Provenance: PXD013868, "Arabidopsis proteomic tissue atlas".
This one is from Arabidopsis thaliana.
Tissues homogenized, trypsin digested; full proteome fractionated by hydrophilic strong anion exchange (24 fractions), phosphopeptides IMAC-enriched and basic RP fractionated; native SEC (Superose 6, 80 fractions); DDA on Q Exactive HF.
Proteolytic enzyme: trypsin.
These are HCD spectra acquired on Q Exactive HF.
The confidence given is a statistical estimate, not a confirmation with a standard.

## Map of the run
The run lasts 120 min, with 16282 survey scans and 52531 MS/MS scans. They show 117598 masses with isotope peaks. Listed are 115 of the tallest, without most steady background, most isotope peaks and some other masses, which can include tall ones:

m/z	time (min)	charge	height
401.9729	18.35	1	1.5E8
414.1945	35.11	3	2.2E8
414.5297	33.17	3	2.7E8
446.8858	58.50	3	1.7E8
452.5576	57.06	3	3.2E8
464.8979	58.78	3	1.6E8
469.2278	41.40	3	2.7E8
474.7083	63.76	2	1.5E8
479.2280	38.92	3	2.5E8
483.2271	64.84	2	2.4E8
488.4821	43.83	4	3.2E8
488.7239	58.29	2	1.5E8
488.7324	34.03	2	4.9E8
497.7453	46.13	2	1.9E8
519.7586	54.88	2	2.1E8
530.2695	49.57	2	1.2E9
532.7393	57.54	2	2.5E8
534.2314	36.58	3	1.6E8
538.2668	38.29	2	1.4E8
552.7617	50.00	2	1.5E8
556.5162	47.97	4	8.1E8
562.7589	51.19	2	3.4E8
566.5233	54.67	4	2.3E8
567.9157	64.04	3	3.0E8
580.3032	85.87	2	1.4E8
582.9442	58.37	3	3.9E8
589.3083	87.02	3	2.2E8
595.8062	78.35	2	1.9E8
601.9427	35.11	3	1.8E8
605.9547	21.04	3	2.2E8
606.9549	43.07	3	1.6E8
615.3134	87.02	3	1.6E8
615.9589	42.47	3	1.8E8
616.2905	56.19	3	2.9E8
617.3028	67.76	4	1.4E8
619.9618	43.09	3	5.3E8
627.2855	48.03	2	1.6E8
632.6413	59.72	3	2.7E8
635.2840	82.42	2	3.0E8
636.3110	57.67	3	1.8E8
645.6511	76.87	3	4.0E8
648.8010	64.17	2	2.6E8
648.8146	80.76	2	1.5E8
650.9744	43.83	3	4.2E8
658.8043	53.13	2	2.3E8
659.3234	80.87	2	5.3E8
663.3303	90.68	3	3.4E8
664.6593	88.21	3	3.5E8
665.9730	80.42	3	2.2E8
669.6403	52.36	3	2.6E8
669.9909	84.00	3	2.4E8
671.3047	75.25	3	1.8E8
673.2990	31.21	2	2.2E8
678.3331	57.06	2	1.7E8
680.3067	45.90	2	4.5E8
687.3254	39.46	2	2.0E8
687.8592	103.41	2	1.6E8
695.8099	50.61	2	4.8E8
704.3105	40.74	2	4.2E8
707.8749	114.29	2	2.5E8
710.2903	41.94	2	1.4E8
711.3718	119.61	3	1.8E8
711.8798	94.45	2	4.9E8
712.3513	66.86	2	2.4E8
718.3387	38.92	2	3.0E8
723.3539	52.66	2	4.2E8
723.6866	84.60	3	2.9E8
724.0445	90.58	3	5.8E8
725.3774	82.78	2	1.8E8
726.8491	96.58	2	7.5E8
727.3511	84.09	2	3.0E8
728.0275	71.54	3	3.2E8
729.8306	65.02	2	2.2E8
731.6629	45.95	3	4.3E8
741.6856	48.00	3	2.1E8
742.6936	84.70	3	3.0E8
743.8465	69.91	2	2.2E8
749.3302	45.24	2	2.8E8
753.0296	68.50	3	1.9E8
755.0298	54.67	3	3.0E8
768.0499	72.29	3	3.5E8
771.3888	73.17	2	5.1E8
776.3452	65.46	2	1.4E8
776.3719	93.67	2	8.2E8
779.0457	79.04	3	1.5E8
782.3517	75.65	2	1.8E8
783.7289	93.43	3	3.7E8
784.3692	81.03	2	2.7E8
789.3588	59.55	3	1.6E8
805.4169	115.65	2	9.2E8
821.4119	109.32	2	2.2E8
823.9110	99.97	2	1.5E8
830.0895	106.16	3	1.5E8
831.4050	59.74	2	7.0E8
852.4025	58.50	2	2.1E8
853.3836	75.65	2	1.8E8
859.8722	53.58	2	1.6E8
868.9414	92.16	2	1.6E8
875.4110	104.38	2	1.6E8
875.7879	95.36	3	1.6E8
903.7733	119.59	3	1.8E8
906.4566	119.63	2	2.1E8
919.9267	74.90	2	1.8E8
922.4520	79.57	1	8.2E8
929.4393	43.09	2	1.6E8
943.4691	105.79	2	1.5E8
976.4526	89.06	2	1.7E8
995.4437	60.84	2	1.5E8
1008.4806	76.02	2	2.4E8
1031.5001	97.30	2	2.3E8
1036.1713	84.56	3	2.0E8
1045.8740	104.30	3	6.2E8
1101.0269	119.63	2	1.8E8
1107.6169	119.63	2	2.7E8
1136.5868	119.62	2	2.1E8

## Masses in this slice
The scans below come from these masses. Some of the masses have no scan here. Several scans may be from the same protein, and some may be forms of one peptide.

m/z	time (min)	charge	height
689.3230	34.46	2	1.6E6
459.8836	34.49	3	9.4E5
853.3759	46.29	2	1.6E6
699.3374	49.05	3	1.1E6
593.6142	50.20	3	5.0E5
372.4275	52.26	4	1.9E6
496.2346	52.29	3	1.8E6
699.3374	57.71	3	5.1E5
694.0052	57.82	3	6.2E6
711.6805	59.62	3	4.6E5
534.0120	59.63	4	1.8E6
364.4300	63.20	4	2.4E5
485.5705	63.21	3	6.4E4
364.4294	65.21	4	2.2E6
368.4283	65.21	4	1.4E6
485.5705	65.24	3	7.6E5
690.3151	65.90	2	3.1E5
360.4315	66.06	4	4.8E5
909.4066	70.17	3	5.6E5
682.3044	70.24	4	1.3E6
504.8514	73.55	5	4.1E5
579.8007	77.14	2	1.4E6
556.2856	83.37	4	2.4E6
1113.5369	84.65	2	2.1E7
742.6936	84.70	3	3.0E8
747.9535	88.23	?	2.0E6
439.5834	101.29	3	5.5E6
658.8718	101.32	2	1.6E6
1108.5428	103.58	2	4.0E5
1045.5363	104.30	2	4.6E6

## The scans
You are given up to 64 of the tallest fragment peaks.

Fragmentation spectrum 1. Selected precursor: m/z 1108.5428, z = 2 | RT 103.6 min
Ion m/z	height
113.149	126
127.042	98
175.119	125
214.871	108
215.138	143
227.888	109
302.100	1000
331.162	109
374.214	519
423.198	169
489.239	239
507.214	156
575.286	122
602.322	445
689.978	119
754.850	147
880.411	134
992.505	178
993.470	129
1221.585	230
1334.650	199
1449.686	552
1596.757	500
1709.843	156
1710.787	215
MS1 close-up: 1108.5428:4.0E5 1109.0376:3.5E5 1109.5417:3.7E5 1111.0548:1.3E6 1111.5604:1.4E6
Hits:
* ANSSFLFDLNDQYVLDAQR (90%)
Protein: Histone-lysine N-methyltransferase EZA1 (EZA1, Q9ZSM8)
Ion assignments:
175.119	y1
374.214	y3
489.239	y4
602.322	y5
992.505	y8
1221.585	y10
1334.650	y11
1449.686	y12
1596.757	y13
1709.843	y14
507.214	b5
1710.787	b15-NH3

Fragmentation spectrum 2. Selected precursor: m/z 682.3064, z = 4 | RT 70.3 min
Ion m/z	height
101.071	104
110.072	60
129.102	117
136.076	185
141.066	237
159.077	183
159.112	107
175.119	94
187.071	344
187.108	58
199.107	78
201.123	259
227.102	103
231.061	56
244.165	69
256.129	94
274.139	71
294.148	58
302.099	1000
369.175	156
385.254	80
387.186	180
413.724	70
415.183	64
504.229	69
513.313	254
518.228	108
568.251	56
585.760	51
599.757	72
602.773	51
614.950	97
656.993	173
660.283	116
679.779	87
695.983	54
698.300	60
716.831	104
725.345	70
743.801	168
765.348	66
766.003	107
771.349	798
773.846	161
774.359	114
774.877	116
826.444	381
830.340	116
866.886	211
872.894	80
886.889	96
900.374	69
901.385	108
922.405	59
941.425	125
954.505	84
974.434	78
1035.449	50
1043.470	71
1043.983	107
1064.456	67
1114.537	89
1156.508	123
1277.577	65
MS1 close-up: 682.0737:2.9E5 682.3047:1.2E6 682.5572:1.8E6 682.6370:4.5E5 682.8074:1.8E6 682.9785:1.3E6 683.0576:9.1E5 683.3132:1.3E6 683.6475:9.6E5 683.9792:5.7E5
Hits:
* ADDIPEGFHC[Carbamidomethyl]LGHYC[Carbamidomethyl]QPTDQPLR (99%)
Protein: AT3g04350/T6K12_3 (At3g04350, Q9M8Z1)
Ion assignments:
175.119	y1
385.254	y3
513.313	y4
826.444	y7
413.724	y7²⁺
954.505	y8
1114.537	y9
1277.577	y10
872.894	y14²⁺
941.425	y15²⁺
1043.470	y17²⁺
695.983	y17³⁺
1156.508	y19²⁺
771.349	y19³⁺
187.071	b2
302.099	b3
415.183	b4
698.300	b7
159.077	a2
387.186	a4
199.107	PT internal
227.102	PE internal
231.061	DD internal
568.251	PEGFH internal
101.071	imm(Q)
110.072	imm(H)
136.076	imm(Y)

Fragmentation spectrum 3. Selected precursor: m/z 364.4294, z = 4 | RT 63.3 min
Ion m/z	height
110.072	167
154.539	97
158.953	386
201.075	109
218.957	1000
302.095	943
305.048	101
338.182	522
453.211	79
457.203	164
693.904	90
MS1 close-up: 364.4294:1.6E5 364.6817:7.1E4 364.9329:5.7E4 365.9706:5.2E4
Hits:
* M[Oxidation]LAPLHWHDYR (90%)
Protein: DUF7725 domain-containing protein (Q9FJC2)
Ion assignments:
338.182	y2
453.211	y3
457.203	y6²⁺
110.072	imm(H)

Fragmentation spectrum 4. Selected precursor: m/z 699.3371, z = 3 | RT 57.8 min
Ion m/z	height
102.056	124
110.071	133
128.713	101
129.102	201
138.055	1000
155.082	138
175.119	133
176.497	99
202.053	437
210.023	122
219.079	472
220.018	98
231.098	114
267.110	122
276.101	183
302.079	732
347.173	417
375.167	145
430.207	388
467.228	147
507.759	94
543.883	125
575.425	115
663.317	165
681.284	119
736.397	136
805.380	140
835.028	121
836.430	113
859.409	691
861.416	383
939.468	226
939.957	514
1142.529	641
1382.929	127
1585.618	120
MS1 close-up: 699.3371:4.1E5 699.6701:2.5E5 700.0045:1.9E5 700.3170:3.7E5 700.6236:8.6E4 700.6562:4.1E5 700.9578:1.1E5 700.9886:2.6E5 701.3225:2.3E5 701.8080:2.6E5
Hits:
* AM[Oxidation]GVIVTHEPGEPETEEVR (90%)
Protein: AT3g04350/T6K12_3 (At3g04350, Q9M8Z1)
Ion assignments:
175.119	y1
859.409	y7
430.207	y7²⁺
1142.529	y10
861.416	y15²⁺
939.468	y17²⁺
219.079	b2
276.101	b3
375.167	b4
155.082	b2-CH4SO
347.173	a4
102.056	imm(E)
110.071	imm(H)

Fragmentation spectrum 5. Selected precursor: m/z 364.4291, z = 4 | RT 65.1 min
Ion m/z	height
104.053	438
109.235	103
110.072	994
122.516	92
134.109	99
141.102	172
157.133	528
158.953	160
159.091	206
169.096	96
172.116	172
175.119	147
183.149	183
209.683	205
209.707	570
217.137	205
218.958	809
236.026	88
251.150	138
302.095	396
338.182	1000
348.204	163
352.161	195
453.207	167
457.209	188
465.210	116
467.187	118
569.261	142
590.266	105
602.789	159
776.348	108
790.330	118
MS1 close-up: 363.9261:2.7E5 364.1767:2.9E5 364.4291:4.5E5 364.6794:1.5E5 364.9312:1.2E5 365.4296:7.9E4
Same precursor as scan 3, but 2 min later. Shared peaks include scan 3's y2, y3 and y6²⁺.
Hits:
* M[Oxidation]LAPLHWHDYR (99%)
Protein: DUF7725 domain-containing protein (Q9FJC2)
Ion assignments:
175.119	y1
338.182	y2
453.207	y3
590.266	y4
776.348	y5
457.209	y6²⁺
348.204	PLH internal
104.053	imm(M)
110.072	imm(H)
159.091	imm(W)

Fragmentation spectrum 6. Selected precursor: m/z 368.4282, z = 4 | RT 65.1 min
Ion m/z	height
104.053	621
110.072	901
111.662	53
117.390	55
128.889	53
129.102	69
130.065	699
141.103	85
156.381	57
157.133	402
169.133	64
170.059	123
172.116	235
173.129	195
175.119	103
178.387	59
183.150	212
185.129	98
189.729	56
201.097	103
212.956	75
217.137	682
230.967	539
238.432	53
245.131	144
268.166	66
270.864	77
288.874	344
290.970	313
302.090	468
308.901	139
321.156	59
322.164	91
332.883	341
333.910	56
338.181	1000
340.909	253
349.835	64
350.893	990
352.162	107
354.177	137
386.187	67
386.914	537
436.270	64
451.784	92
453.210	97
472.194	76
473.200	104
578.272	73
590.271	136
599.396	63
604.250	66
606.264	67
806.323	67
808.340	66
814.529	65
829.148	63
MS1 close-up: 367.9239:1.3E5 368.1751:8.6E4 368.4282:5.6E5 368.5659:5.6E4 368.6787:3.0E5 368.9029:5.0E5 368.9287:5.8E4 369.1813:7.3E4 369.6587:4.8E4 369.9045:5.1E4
Against scan 5, the neutral mass is about 16.00 Da heavier. The peaks in common include that scan's y1, y2, y3 and y4.
Hits:
* MLAPLHW[Dioxidation]HDYR (90%)
Protein: DUF7725 domain-containing protein (Q9FJC2)
Ion assignments:
175.119	y1
338.181	y2
453.210	y3
590.271	y4
808.340	y5
473.200	y6²⁺
578.272	y8²⁺
245.131	b2
321.156	y2-NH3
217.137	a2
104.053	imm(M)
110.072	imm(H)

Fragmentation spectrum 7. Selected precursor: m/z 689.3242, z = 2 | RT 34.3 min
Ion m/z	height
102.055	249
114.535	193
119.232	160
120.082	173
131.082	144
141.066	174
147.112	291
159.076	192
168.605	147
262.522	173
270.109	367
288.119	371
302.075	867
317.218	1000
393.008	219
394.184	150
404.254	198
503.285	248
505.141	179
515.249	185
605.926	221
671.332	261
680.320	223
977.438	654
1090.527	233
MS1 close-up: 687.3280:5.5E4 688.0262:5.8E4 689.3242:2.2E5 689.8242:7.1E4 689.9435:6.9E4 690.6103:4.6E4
Hits:
* ASELEEEADKEK (90%)
Protein: DEAD-box ATP-dependent RNA helicase 35 (RH35, Q9LU46)
Ion assignments:
147.112	y1
404.254	y3
977.438	y8
1090.527	y9
159.076	b2
288.119	b3
141.066	b2-H2O
270.109	b3-H2O
131.082	a2
680.320	parent-H2O²⁺
102.055	imm(E)

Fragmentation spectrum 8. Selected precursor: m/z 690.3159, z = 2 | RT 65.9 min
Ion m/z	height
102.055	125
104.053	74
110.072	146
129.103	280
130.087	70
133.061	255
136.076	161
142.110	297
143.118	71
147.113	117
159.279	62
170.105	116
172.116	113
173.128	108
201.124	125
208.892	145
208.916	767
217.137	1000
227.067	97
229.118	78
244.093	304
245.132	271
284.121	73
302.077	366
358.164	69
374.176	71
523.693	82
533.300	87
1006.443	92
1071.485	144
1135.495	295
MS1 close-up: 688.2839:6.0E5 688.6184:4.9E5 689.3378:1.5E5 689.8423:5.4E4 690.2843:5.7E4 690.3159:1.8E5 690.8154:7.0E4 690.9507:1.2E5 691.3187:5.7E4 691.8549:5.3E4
Hits:
* MIEYM[Oxidation]YTDGLK (90%)
Protein: BTB/POZ domain-containing protein At2g04740 (At2g04740, Q9SJ85)
Ion assignments:
147.113	y1
533.300	y5
1006.443	y8
1135.495	y9
245.132	b2
374.176	b3
129.103	y1-H2O
130.087	y1-NH3
217.137	a2
102.055	imm(E)
104.053	imm(M)
136.076	imm(Y)

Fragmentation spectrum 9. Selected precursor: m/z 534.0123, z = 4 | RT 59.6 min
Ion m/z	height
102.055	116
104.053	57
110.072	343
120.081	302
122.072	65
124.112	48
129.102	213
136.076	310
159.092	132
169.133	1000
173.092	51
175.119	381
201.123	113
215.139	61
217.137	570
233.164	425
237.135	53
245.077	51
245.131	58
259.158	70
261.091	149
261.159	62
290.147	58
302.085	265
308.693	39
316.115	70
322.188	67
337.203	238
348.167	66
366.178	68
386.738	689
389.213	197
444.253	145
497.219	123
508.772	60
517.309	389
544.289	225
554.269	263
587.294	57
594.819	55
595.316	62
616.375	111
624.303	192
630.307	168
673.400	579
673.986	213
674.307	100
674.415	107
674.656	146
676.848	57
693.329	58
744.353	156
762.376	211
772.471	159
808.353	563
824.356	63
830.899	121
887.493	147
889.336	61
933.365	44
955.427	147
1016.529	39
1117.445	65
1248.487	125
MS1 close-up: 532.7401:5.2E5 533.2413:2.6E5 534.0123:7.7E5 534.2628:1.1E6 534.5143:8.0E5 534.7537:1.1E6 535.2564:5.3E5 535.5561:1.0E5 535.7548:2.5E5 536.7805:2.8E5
Hits:
* LMEVHGDYTAEDVGVKVDR (99%)
Protein: Small ribosomal subunit protein eS1y (RPS3AB, Q42262)
Ion assignments:
175.119	y1
290.147	y2
389.213	y3
517.309	y4
259.158	y4²⁺
616.375	y5
308.693	y5²⁺
673.400	y6
337.203	y6²⁺
772.471	y7
386.738	y7²⁺
887.493	y8
444.253	y8²⁺
1016.529	y9
508.772	y9²⁺
544.289	y10²⁺
594.819	y11²⁺
762.376	y14²⁺
830.899	y15²⁺
554.269	y15³⁺
587.294	y16³⁺
630.307	y17³⁺
673.986	y18³⁺
245.131	b2
217.137	a2
173.092	TA internal
237.135	VH internal
245.077	ED internal
261.091	ME internal
316.115	AED internal
348.167	EVH-H2O internal
366.178	EVH internal
497.219	MEVH internal
102.055	imm(E)
104.053	imm(M)
110.072	imm(H)
136.076	imm(Y)
595.316	y11²⁺+i

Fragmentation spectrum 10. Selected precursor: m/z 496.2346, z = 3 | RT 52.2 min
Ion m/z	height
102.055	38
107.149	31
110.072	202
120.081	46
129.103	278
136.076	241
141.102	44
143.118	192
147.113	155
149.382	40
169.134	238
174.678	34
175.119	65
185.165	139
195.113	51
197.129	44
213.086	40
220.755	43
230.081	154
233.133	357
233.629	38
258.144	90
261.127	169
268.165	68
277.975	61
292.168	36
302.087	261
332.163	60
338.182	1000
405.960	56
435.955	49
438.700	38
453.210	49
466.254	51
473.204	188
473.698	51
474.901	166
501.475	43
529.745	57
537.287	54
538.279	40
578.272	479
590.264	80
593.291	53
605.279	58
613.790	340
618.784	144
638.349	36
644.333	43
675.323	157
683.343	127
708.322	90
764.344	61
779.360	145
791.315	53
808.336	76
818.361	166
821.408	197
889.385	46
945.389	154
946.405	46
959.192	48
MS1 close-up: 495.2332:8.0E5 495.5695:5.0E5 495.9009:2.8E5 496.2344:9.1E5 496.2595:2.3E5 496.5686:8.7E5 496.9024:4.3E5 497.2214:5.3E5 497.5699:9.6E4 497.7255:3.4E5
Against scan 6, the neutral mass is about 16.00 Da heavier. Recurring here: that scan's y1, y2, y3, y4, y5, y6²⁺ and y8²⁺. Moved by the same mass: scan 6's b2 to 261.127.
Hits:
* M[Oxidation]LAPLHW[Dioxidation]HDYR (90%)
Protein: DUF7725 domain-containing protein (Q9FJC2)
Ion assignments:
175.119	y1
338.182	y2
453.210	y3
590.264	y4
808.336	y5
945.389	y6
473.204	y6²⁺
529.745	y7²⁺
578.272	y8²⁺
613.790	y9²⁺
261.127	b2
332.163	b3
791.315	y5-NH3
605.279	y9-NH3²⁺
197.129	b2-CH4SO
268.165	b3-CH4SO
233.133	a2
474.901	parent-CH4SO³⁺
818.361	PLHW[Dioxidation]HD internal
110.072	imm(H)
136.076	imm(Y)

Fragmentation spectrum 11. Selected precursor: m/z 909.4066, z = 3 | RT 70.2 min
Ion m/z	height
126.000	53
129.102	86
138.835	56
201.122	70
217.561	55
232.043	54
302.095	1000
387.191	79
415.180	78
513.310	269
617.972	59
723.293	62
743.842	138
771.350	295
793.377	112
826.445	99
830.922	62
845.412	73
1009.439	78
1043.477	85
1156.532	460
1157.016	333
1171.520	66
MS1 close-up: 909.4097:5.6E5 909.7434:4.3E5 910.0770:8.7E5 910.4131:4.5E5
The same neutral mass as scan 2, at another charge and at about the same time. Shared peaks include that scan's b3, b4, y4, y7, y17²⁺ and y19²⁺.
Hits:
* ADDIPEGFHC[Carbamidomethyl]LGHYC[Carbamidomethyl]QPTDQPLR (60%)
Protein: AT3g04350/T6K12_3 (At3g04350, Q9M8Z1), if the peptide is right
Ion assignments:
513.310	y4
826.445	y7
1043.477	y17²⁺
1156.532	y19²⁺
302.095	b3
415.180	b4

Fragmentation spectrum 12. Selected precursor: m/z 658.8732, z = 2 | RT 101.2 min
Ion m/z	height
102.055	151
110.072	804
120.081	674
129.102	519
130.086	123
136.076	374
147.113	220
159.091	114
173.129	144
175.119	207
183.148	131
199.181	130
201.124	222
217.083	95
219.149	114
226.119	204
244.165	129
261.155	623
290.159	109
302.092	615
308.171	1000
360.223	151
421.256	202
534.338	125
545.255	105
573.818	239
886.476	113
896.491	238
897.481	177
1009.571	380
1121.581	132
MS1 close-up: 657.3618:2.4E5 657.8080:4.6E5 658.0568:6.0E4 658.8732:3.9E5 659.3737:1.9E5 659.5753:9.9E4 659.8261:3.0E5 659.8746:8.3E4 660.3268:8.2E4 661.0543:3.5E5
Hits:
* GLHLLEFFVNK (99%)
Protein: Universal stress protein A-like protein (At3g01520, Q8LGG8)
Ion assignments:
147.113	y1
261.155	y2
360.223	y3
896.491	y7
1009.571	y8
573.818	y9²⁺
308.171	b3
421.256	b4
534.338	b5
129.102	y1-H2O
130.086	y1-NH3
290.159	b3-H2O
102.055	imm(E)
110.072	imm(H)
120.081	imm(F)

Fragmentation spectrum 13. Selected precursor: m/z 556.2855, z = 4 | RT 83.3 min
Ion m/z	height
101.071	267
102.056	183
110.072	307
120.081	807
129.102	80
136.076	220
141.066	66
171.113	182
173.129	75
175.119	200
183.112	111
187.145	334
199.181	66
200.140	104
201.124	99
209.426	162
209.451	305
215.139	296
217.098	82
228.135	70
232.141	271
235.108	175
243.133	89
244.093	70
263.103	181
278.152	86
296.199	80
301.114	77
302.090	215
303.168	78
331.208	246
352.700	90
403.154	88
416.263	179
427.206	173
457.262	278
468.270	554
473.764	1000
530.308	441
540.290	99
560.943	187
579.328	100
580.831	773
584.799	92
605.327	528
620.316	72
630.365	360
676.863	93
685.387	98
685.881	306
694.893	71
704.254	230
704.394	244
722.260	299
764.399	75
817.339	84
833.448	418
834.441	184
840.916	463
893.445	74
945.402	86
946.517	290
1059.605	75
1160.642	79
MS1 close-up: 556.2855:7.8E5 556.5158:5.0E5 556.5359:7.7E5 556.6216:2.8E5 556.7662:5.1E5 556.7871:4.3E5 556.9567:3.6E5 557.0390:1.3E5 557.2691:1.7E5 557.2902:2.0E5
Hits:
* FDGTEDGLQVTLLEVHHVGR (99%)
Protein: Uncharacterized membrane protein At1g75140 (At1g75140, Q9FRK5)
Ion assignments:
175.119	y1
232.141	y2
331.208	y3
468.270	y4
605.327	y5
303.168	y5²⁺
704.394	y6
352.700	y6²⁺
833.448	y7
946.517	y8
473.764	y8²⁺
1059.605	y9
530.308	y9²⁺
1160.642	y10
580.831	y10²⁺
630.365	y11²⁺
263.103	b2
722.260	b7
685.387	y12-H2O²⁺
685.881	y12-NH3²⁺
403.154	b4-H2O
704.254	b7-H2O
817.339	b8-H2O
945.402	b9-H2O
235.108	a2
171.113	GL internal
173.129	VT-CO internal
183.112	VT-H2O internal
187.145	TL-CO internal
200.140	QV-CO internal
201.124	VT internal
215.139	TL internal
228.135	QV internal
243.133	LE internal
457.262	TLLE internal
101.071	imm(Q)
102.056	imm(E)
110.072	imm(H)
120.081	imm(F)

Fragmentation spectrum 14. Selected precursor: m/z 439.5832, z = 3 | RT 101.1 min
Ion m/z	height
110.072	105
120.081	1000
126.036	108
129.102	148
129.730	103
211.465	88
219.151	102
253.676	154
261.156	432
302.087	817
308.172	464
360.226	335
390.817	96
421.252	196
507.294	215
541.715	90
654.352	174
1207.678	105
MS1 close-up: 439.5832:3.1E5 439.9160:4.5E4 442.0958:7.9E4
The same neutral mass as scan 12, at another charge and at about the same time. The peaks in common include that scan's b3, b4, y2 and y3.
Hits:
* GLHLLEFFVNK (99%)
Protein: Universal stress protein A-like protein (At3g01520, Q8LGG8)
Ion assignments:
261.156	y2
360.226	y3
507.294	y4
654.352	y5
308.172	b3
421.252	b4
129.102	y1-H2O
110.072	imm(H)
120.081	imm(F)

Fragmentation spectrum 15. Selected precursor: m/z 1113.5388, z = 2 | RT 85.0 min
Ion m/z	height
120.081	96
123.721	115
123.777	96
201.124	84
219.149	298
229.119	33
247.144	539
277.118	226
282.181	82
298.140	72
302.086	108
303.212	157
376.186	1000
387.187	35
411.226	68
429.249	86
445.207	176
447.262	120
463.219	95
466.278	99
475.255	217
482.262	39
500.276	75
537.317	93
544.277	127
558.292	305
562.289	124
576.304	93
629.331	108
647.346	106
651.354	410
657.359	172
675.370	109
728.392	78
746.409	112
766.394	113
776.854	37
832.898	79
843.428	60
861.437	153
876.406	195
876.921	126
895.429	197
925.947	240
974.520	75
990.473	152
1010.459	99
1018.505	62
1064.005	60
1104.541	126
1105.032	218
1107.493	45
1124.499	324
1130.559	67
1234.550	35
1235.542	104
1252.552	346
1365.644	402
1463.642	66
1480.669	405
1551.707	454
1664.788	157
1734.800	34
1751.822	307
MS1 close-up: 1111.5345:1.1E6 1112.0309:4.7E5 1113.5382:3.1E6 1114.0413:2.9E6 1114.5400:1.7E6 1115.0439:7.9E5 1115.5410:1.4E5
Hits:
* VFEVSLADLQNDEDNAYRK (99%)
Protein: Small ribosomal subunit protein eS1y (RPS3AB, Q42262)
Ion assignments:
303.212	y2
466.278	y3
537.317	y4
651.354	y5
766.394	y6
895.429	y7
1010.459	y8
1124.499	y9
1252.552	y10
1365.644	y11
1480.669	y12
1551.707	y13
1664.788	y14
832.898	y14²⁺
1751.822	y15
876.406	y15²⁺
925.947	y16²⁺
990.473	y17²⁺
1064.005	y18²⁺
247.144	b2
376.186	b3
475.255	b4
562.289	b5
675.370	b6
746.409	b7
861.437	b8
974.520	b9
1234.550	y10-H2O
1235.542	y10-NH3
1463.642	y12-NH3
1734.800	y15-NH3
544.277	b5-H2O
657.359	b6-H2O
728.392	b7-H2O
843.428	b8-H2O
219.149	a2
447.262	a4
1104.541	parent-H2O²⁺
1105.032	parent-NH3²⁺
201.124	SL internal
229.119	EV internal
277.118	FE internal
387.187	SLAD internal
463.219	FEVS internal
120.081	imm(F)

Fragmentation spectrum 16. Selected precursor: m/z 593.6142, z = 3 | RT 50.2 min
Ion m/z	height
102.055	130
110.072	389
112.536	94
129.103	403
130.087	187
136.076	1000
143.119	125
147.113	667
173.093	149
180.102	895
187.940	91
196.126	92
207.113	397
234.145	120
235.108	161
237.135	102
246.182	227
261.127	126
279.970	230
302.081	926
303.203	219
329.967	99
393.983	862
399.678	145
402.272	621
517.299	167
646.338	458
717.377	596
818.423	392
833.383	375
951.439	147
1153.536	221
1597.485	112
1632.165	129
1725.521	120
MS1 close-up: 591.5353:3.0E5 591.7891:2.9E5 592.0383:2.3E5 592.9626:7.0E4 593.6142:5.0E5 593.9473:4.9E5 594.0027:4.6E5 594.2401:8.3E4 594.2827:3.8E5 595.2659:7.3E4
Hits:
* LM[Oxidation]EVHGDYTAEDVGVK (99%)
Protein: Small ribosomal subunit protein eS1y (RPS3AB, Q42262)
Ion assignments:
147.113	y1
246.182	y2
303.203	y3
402.272	y4
517.299	y5
646.338	y6
717.377	y7
818.423	y8
1153.536	y11
833.383	y15²⁺
261.127	b2
399.678	b7²⁺
129.103	y1-H2O
130.087	y1-NH3
173.093	TA internal
237.135	VH internal
102.055	imm(E)
110.072	imm(H)
136.076	imm(Y)

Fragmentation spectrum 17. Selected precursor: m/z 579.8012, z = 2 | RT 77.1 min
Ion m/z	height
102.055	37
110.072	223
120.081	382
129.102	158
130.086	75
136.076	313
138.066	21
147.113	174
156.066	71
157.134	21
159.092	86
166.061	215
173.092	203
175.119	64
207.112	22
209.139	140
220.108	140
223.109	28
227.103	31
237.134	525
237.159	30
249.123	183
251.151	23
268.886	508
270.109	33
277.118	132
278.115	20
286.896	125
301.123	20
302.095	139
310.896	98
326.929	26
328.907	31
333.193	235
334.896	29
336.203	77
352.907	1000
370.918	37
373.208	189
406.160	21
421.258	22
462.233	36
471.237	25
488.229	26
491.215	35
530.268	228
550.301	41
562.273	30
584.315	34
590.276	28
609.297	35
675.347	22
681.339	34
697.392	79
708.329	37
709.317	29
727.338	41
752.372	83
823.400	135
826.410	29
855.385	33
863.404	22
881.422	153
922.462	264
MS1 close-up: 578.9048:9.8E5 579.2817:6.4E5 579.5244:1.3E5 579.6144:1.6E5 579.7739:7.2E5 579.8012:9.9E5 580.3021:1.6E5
Hits:
* VHVDVFEWK (99%)
Protein: C2H2-type domain-containing protein (AN1_LOCUS26643, A0A654GEP5)
Ion assignments:
147.113	y1
333.193	y2
462.233	y3
609.297	y4
823.400	y6
922.462	y7
530.268	y8²⁺
237.134	b2
336.203	b3
550.301	b5
826.410	b7
129.102	y1-H2O
130.086	y1-NH3
209.139	a2
491.215	DVFE internal
102.055	imm(E)
110.072	imm(H)
120.081	imm(F)
159.092	imm(W)

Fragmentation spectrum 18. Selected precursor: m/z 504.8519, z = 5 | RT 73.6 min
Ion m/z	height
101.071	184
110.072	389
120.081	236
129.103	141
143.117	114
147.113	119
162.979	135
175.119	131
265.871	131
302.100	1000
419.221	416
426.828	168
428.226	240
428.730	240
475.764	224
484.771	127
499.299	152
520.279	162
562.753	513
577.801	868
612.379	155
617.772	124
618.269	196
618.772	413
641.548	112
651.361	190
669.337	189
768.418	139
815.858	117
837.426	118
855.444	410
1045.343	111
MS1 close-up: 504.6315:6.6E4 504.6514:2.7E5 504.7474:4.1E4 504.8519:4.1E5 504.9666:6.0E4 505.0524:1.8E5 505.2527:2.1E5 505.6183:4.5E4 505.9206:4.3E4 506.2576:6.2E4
Hits:
* HRVFEVSLADLQNDEDNAYRK via the M+1 peak (90%)
Protein: Small ribosomal subunit protein eS1y (RPS3AB, Q42262)
Ion assignments:
147.113	y1
651.361	y5
562.753	y9²⁺
669.337	b5
768.418	b6
855.444	b7
428.226	b7²⁺
484.771	b8²⁺
520.279	b9²⁺
577.801	b10²⁺
129.103	y1-H2O
617.772	y10-H2O²⁺
618.269	y10-NH3²⁺
837.426	b7-H2O
419.221	b7-H2O²⁺
475.764	b8-H2O²⁺
101.071	imm(Q)
110.072	imm(H)
120.081	imm(F)
428.730	b7²⁺+i
618.772	y10-NH3²⁺+i

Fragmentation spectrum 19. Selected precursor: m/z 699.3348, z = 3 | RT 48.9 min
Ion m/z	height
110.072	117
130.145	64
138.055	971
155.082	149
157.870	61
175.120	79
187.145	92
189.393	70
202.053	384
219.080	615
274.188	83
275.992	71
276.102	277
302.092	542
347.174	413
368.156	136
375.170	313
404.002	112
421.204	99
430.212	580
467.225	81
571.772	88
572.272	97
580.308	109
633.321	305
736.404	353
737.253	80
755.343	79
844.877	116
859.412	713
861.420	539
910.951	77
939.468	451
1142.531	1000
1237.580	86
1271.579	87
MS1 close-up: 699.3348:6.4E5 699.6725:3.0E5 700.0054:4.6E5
The same precursor as scan 4, but 9 min earlier. Recurring here: that scan's b3, b4, y1, y7, y7²⁺, y10, y15²⁺ and y17²⁺.
Hits:
* AM[Oxidation]GVIVTHEPGEPETEEVR (99%)
Protein: AT3g04350/T6K12_3 (At3g04350, Q9M8Z1)
Ion assignments:
175.120	y1
274.188	y2
633.321	y5
859.412	y7
430.212	y7²⁺
1142.531	y10
571.772	y10²⁺
1271.579	y11
755.343	y13²⁺
861.420	y15²⁺
910.951	y16²⁺
939.468	y17²⁺
219.080	b2
276.102	b3
375.170	b4
1237.580	b12
421.204	y7-H2O²⁺
155.082	b2-CH4SO
347.174	a4
368.156	THE internal
467.225	VTHE internal
110.072	imm(H)
572.272	y10²⁺+i

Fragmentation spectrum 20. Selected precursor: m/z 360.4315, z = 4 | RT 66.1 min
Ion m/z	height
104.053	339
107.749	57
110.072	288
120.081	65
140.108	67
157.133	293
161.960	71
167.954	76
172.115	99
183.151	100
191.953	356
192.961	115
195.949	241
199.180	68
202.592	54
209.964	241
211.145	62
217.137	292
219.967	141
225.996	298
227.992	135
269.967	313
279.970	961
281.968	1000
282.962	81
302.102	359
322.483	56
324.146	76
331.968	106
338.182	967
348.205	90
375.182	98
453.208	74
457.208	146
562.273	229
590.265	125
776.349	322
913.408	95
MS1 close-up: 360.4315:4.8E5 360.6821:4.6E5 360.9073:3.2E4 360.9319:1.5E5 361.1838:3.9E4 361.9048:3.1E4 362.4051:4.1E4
Against scan 5, the neutral mass is about 15.99 Da lighter. Shared peaks include scan 5's y2, y3, y4, y5 and y6²⁺.
Hits:
* MLAPLHWHDYR (99%)
Protein: DUF7725 domain-containing protein (Q9FJC2)
Ion assignments:
338.182	y2
453.208	y3
590.265	y4
776.349	y5
913.408	y6
457.208	y6²⁺
562.273	y8²⁺
375.182	y8³⁺
217.137	a2
348.205	PLH internal
104.053	imm(M)
110.072	imm(H)

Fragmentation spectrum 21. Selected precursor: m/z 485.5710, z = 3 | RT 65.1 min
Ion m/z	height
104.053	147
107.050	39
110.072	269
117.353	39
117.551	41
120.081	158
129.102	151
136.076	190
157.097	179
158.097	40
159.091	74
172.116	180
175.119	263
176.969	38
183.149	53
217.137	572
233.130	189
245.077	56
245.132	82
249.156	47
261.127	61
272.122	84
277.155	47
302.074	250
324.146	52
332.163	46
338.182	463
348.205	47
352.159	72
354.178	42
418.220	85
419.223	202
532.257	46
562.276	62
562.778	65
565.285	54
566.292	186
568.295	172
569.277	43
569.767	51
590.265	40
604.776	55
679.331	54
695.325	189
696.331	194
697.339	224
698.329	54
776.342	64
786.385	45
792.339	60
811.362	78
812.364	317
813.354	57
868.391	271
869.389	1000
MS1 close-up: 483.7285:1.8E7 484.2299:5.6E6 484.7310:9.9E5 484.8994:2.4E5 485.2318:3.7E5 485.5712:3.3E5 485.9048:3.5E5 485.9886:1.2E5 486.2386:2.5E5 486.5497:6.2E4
Same neutral mass as scan 5, in a different charge state and at about the same time. Recurring here: scan 5's y1, y2, y4 and y5.
Hits:
* M[Oxidation]LAPLHWHDYR (99%)
Protein: DUF7725 domain-containing protein (Q9FJC2)
Ion assignments:
175.119	y1
338.182	y2
590.265	y4
776.342	y5
562.276	y8²⁺
261.127	b2
332.163	b3
233.130	a2
348.205	PLH internal
104.053	imm(M)
110.072	imm(H)
136.076	imm(Y)
159.091	imm(W)
562.778	y8²⁺+i

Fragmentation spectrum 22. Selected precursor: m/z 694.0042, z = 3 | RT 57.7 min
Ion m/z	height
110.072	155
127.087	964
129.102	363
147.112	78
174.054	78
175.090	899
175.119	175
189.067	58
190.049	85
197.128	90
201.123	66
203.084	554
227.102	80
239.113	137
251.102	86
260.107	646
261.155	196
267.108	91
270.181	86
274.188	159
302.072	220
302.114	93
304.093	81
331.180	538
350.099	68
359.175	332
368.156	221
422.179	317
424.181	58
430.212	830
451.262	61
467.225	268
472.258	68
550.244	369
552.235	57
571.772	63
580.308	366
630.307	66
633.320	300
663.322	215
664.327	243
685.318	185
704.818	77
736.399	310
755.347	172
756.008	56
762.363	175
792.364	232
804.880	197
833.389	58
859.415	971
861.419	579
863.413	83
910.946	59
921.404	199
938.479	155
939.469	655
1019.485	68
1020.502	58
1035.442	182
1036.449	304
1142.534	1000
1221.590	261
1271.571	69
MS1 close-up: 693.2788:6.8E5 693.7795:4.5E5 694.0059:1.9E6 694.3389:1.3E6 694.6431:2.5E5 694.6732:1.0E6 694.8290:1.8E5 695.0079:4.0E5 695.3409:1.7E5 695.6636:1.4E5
Against scan 19, this peptide measures about 15.99 Da lighter. The peaks in common include that scan's y7²⁺, y10, y10²⁺, y11, y13²⁺, y15²⁺, y16²⁺ and y17²⁺. Shifted by that mass: scan 19's b2 to 203.084, b3 to 260.107, b4 to 359.175, b12 to 1221.590.
Hits:
* AMGVIVTHEPGEPETEEVR (99%)
Protein: AT3g04350/T6K12_3 (At3g04350, Q9M8Z1)
Ion assignments:
175.119	y1
274.188	y2
633.320	y5
762.363	y6
859.415	y7
430.212	y7²⁺
1142.534	y10
571.772	y10²⁺
1271.571	y11
704.818	y12²⁺
755.347	y13²⁺
804.880	y14²⁺
861.419	y15²⁺
910.946	y16²⁺
939.469	y17²⁺
203.084	b2
260.107	b3
359.175	b4
472.258	b5
938.479	b9
1221.590	b12
175.090	a2
331.180	a4
189.067	MG internal
201.123	VT internal
227.102	EP internal
239.113	TH internal
267.108	HE internal
270.181	GVI internal
368.156	THE internal
467.225	VTHE internal
110.072	imm(H)

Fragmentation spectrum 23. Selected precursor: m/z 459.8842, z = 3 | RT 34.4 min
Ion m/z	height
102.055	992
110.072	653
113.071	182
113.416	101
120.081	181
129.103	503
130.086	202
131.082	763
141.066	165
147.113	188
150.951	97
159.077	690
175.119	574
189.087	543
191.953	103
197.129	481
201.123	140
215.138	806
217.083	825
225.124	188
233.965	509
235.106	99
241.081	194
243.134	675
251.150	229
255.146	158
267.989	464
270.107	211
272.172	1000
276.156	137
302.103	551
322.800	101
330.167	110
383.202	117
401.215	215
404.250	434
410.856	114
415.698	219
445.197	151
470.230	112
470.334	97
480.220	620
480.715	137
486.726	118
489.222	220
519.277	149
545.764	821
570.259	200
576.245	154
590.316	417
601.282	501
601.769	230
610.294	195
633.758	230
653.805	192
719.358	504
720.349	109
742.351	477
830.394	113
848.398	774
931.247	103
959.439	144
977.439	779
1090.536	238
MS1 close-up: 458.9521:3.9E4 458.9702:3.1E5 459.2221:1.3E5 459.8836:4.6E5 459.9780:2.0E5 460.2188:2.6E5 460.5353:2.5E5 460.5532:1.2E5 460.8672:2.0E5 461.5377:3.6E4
Same neutral mass as scan 7, in a different charge state and at about the same time. The peaks in common include scan 7's b2, y1, y3, y8 and y9.
Hits:
* ASELEEEADKEK (99%)
Protein: DEAD-box ATP-dependent RNA helicase 35 (RH35, Q9LU46)
Ion assignments:
147.113	y1
276.156	y2
404.250	y3
519.277	y4
590.316	y5
719.358	y6
848.398	y7
977.439	y8
489.222	y8²⁺
1090.536	y9
545.764	y9²⁺
610.294	y10²⁺
653.805	y11²⁺
159.077	b2
129.103	y1-H2O
130.086	y1-NH3
830.394	y7-H2O
415.698	y7-H2O²⁺
959.439	y8-H2O
480.220	y8-H2O²⁺
480.715	y8-NH3²⁺
601.282	y10-H2O²⁺
601.769	y10-NH3²⁺
141.066	b2-H2O
270.107	b3-H2O
131.082	a2
189.087	SE-CO internal
215.138	EL-CO internal
217.083	SE internal
225.124	EL-H2O internal
243.134	EL internal
330.167	SEL internal
102.055	imm(E)

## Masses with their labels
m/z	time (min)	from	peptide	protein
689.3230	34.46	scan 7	ASELEEEADKEK	RH35
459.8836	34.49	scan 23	ASELEEEADKEK	RH35
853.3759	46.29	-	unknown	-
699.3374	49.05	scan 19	AM[Oxidation]GVIVTHEPGEPETEEVR	AT3g04350/T6K12_3 (Q9M8Z1)
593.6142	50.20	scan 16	LM[Oxidation]EVHGDYTAEDVGVK	RPS3AB
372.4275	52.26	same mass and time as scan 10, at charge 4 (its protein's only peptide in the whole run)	M[Oxidation]LAPLHW[Dioxidation]HDYR	DUF7725 domain-containing protein (Q9FJC2) (rests on one peptide)
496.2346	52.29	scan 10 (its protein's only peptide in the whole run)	M[Oxidation]LAPLHW[Dioxidation]HDYR	DUF7725 domain-containing protein (Q9FJC2) (rests on one peptide)
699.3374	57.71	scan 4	AM[Oxidation]GVIVTHEPGEPETEEVR	AT3g04350/T6K12_3 (Q9M8Z1)
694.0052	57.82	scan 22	AMGVIVTHEPGEPETEEVR	AT3g04350/T6K12_3 (Q9M8Z1)
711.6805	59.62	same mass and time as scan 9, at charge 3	LMEVHGDYTAEDVGVKVDR	RPS3AB
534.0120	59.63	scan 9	LMEVHGDYTAEDVGVKVDR	RPS3AB
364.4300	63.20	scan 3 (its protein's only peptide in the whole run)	M[Oxidation]LAPLHWHDYR	DUF7725 domain-containing protein (Q9FJC2) (rests on one peptide)
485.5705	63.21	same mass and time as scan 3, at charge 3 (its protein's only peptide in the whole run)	M[Oxidation]LAPLHWHDYR	DUF7725 domain-containing protein (Q9FJC2) (rests on one peptide)
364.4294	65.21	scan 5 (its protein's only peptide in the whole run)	M[Oxidation]LAPLHWHDYR	DUF7725 domain-containing protein (Q9FJC2) (rests on one peptide)
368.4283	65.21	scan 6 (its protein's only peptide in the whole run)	MLAPLHW[Dioxidation]HDYR	DUF7725 domain-containing protein (Q9FJC2) (rests on one peptide)
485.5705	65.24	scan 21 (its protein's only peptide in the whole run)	M[Oxidation]LAPLHWHDYR	DUF7725 domain-containing protein (Q9FJC2) (rests on one peptide)
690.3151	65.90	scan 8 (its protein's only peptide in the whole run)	MIEYM[Oxidation]YTDGLK	At2g04740 (rests on one peptide)
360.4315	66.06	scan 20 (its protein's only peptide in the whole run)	MLAPLHWHDYR	DUF7725 domain-containing protein (Q9FJC2) (rests on one peptide)
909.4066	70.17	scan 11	ADDIPEGFHC[Carbamidomethyl]LGHYC[Carbamidomethyl]QPTDQPLR (uncertain)	AT3g04350/T6K12_3 (Q9M8Z1), if the peptide is right
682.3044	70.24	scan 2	ADDIPEGFHC[Carbamidomethyl]LGHYC[Carbamidomethyl]QPTDQPLR	AT3g04350/T6K12_3 (Q9M8Z1)
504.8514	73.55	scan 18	HRVFEVSLADLQNDEDNAYRK via the M+1 peak	RPS3AB
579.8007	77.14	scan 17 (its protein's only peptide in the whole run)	VHVDVFEWK	C2H2-type domain-containing protein (A0A654GEP5) (rests on one peptide)
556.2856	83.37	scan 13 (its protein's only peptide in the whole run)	FDGTEDGLQVTLLEVHHVGR	At1g75140 (rests on one peptide)
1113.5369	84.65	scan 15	VFEVSLADLQNDEDNAYRK	RPS3AB
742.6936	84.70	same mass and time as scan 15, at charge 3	VFEVSLADLQNDEDNAYRK	RPS3AB
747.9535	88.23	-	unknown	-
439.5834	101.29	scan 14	GLHLLEFFVNK	At3g01520
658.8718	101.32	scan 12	GLHLLEFFVNK	At3g01520
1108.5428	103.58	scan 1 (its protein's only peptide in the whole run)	ANSSFLFDLNDQYVLDAQR	EZA1 (rests on one peptide)
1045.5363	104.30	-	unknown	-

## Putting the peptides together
- Scans 2, 4, 19 and 22: 2 peptides of AT3g04350/T6K12_3 (At3g04350, Q9M8Z1). These scans cover residues 80-102 and 155-173 of its 567 residues. Scan 11 may belong here too.
- Scans 9, 15, 16 and 18: 4 peptides of Small ribosomal subunit protein eS1y (RPS3AB, Q42262). These scans cover residues 63-83 and 228-246 of its 262 residues.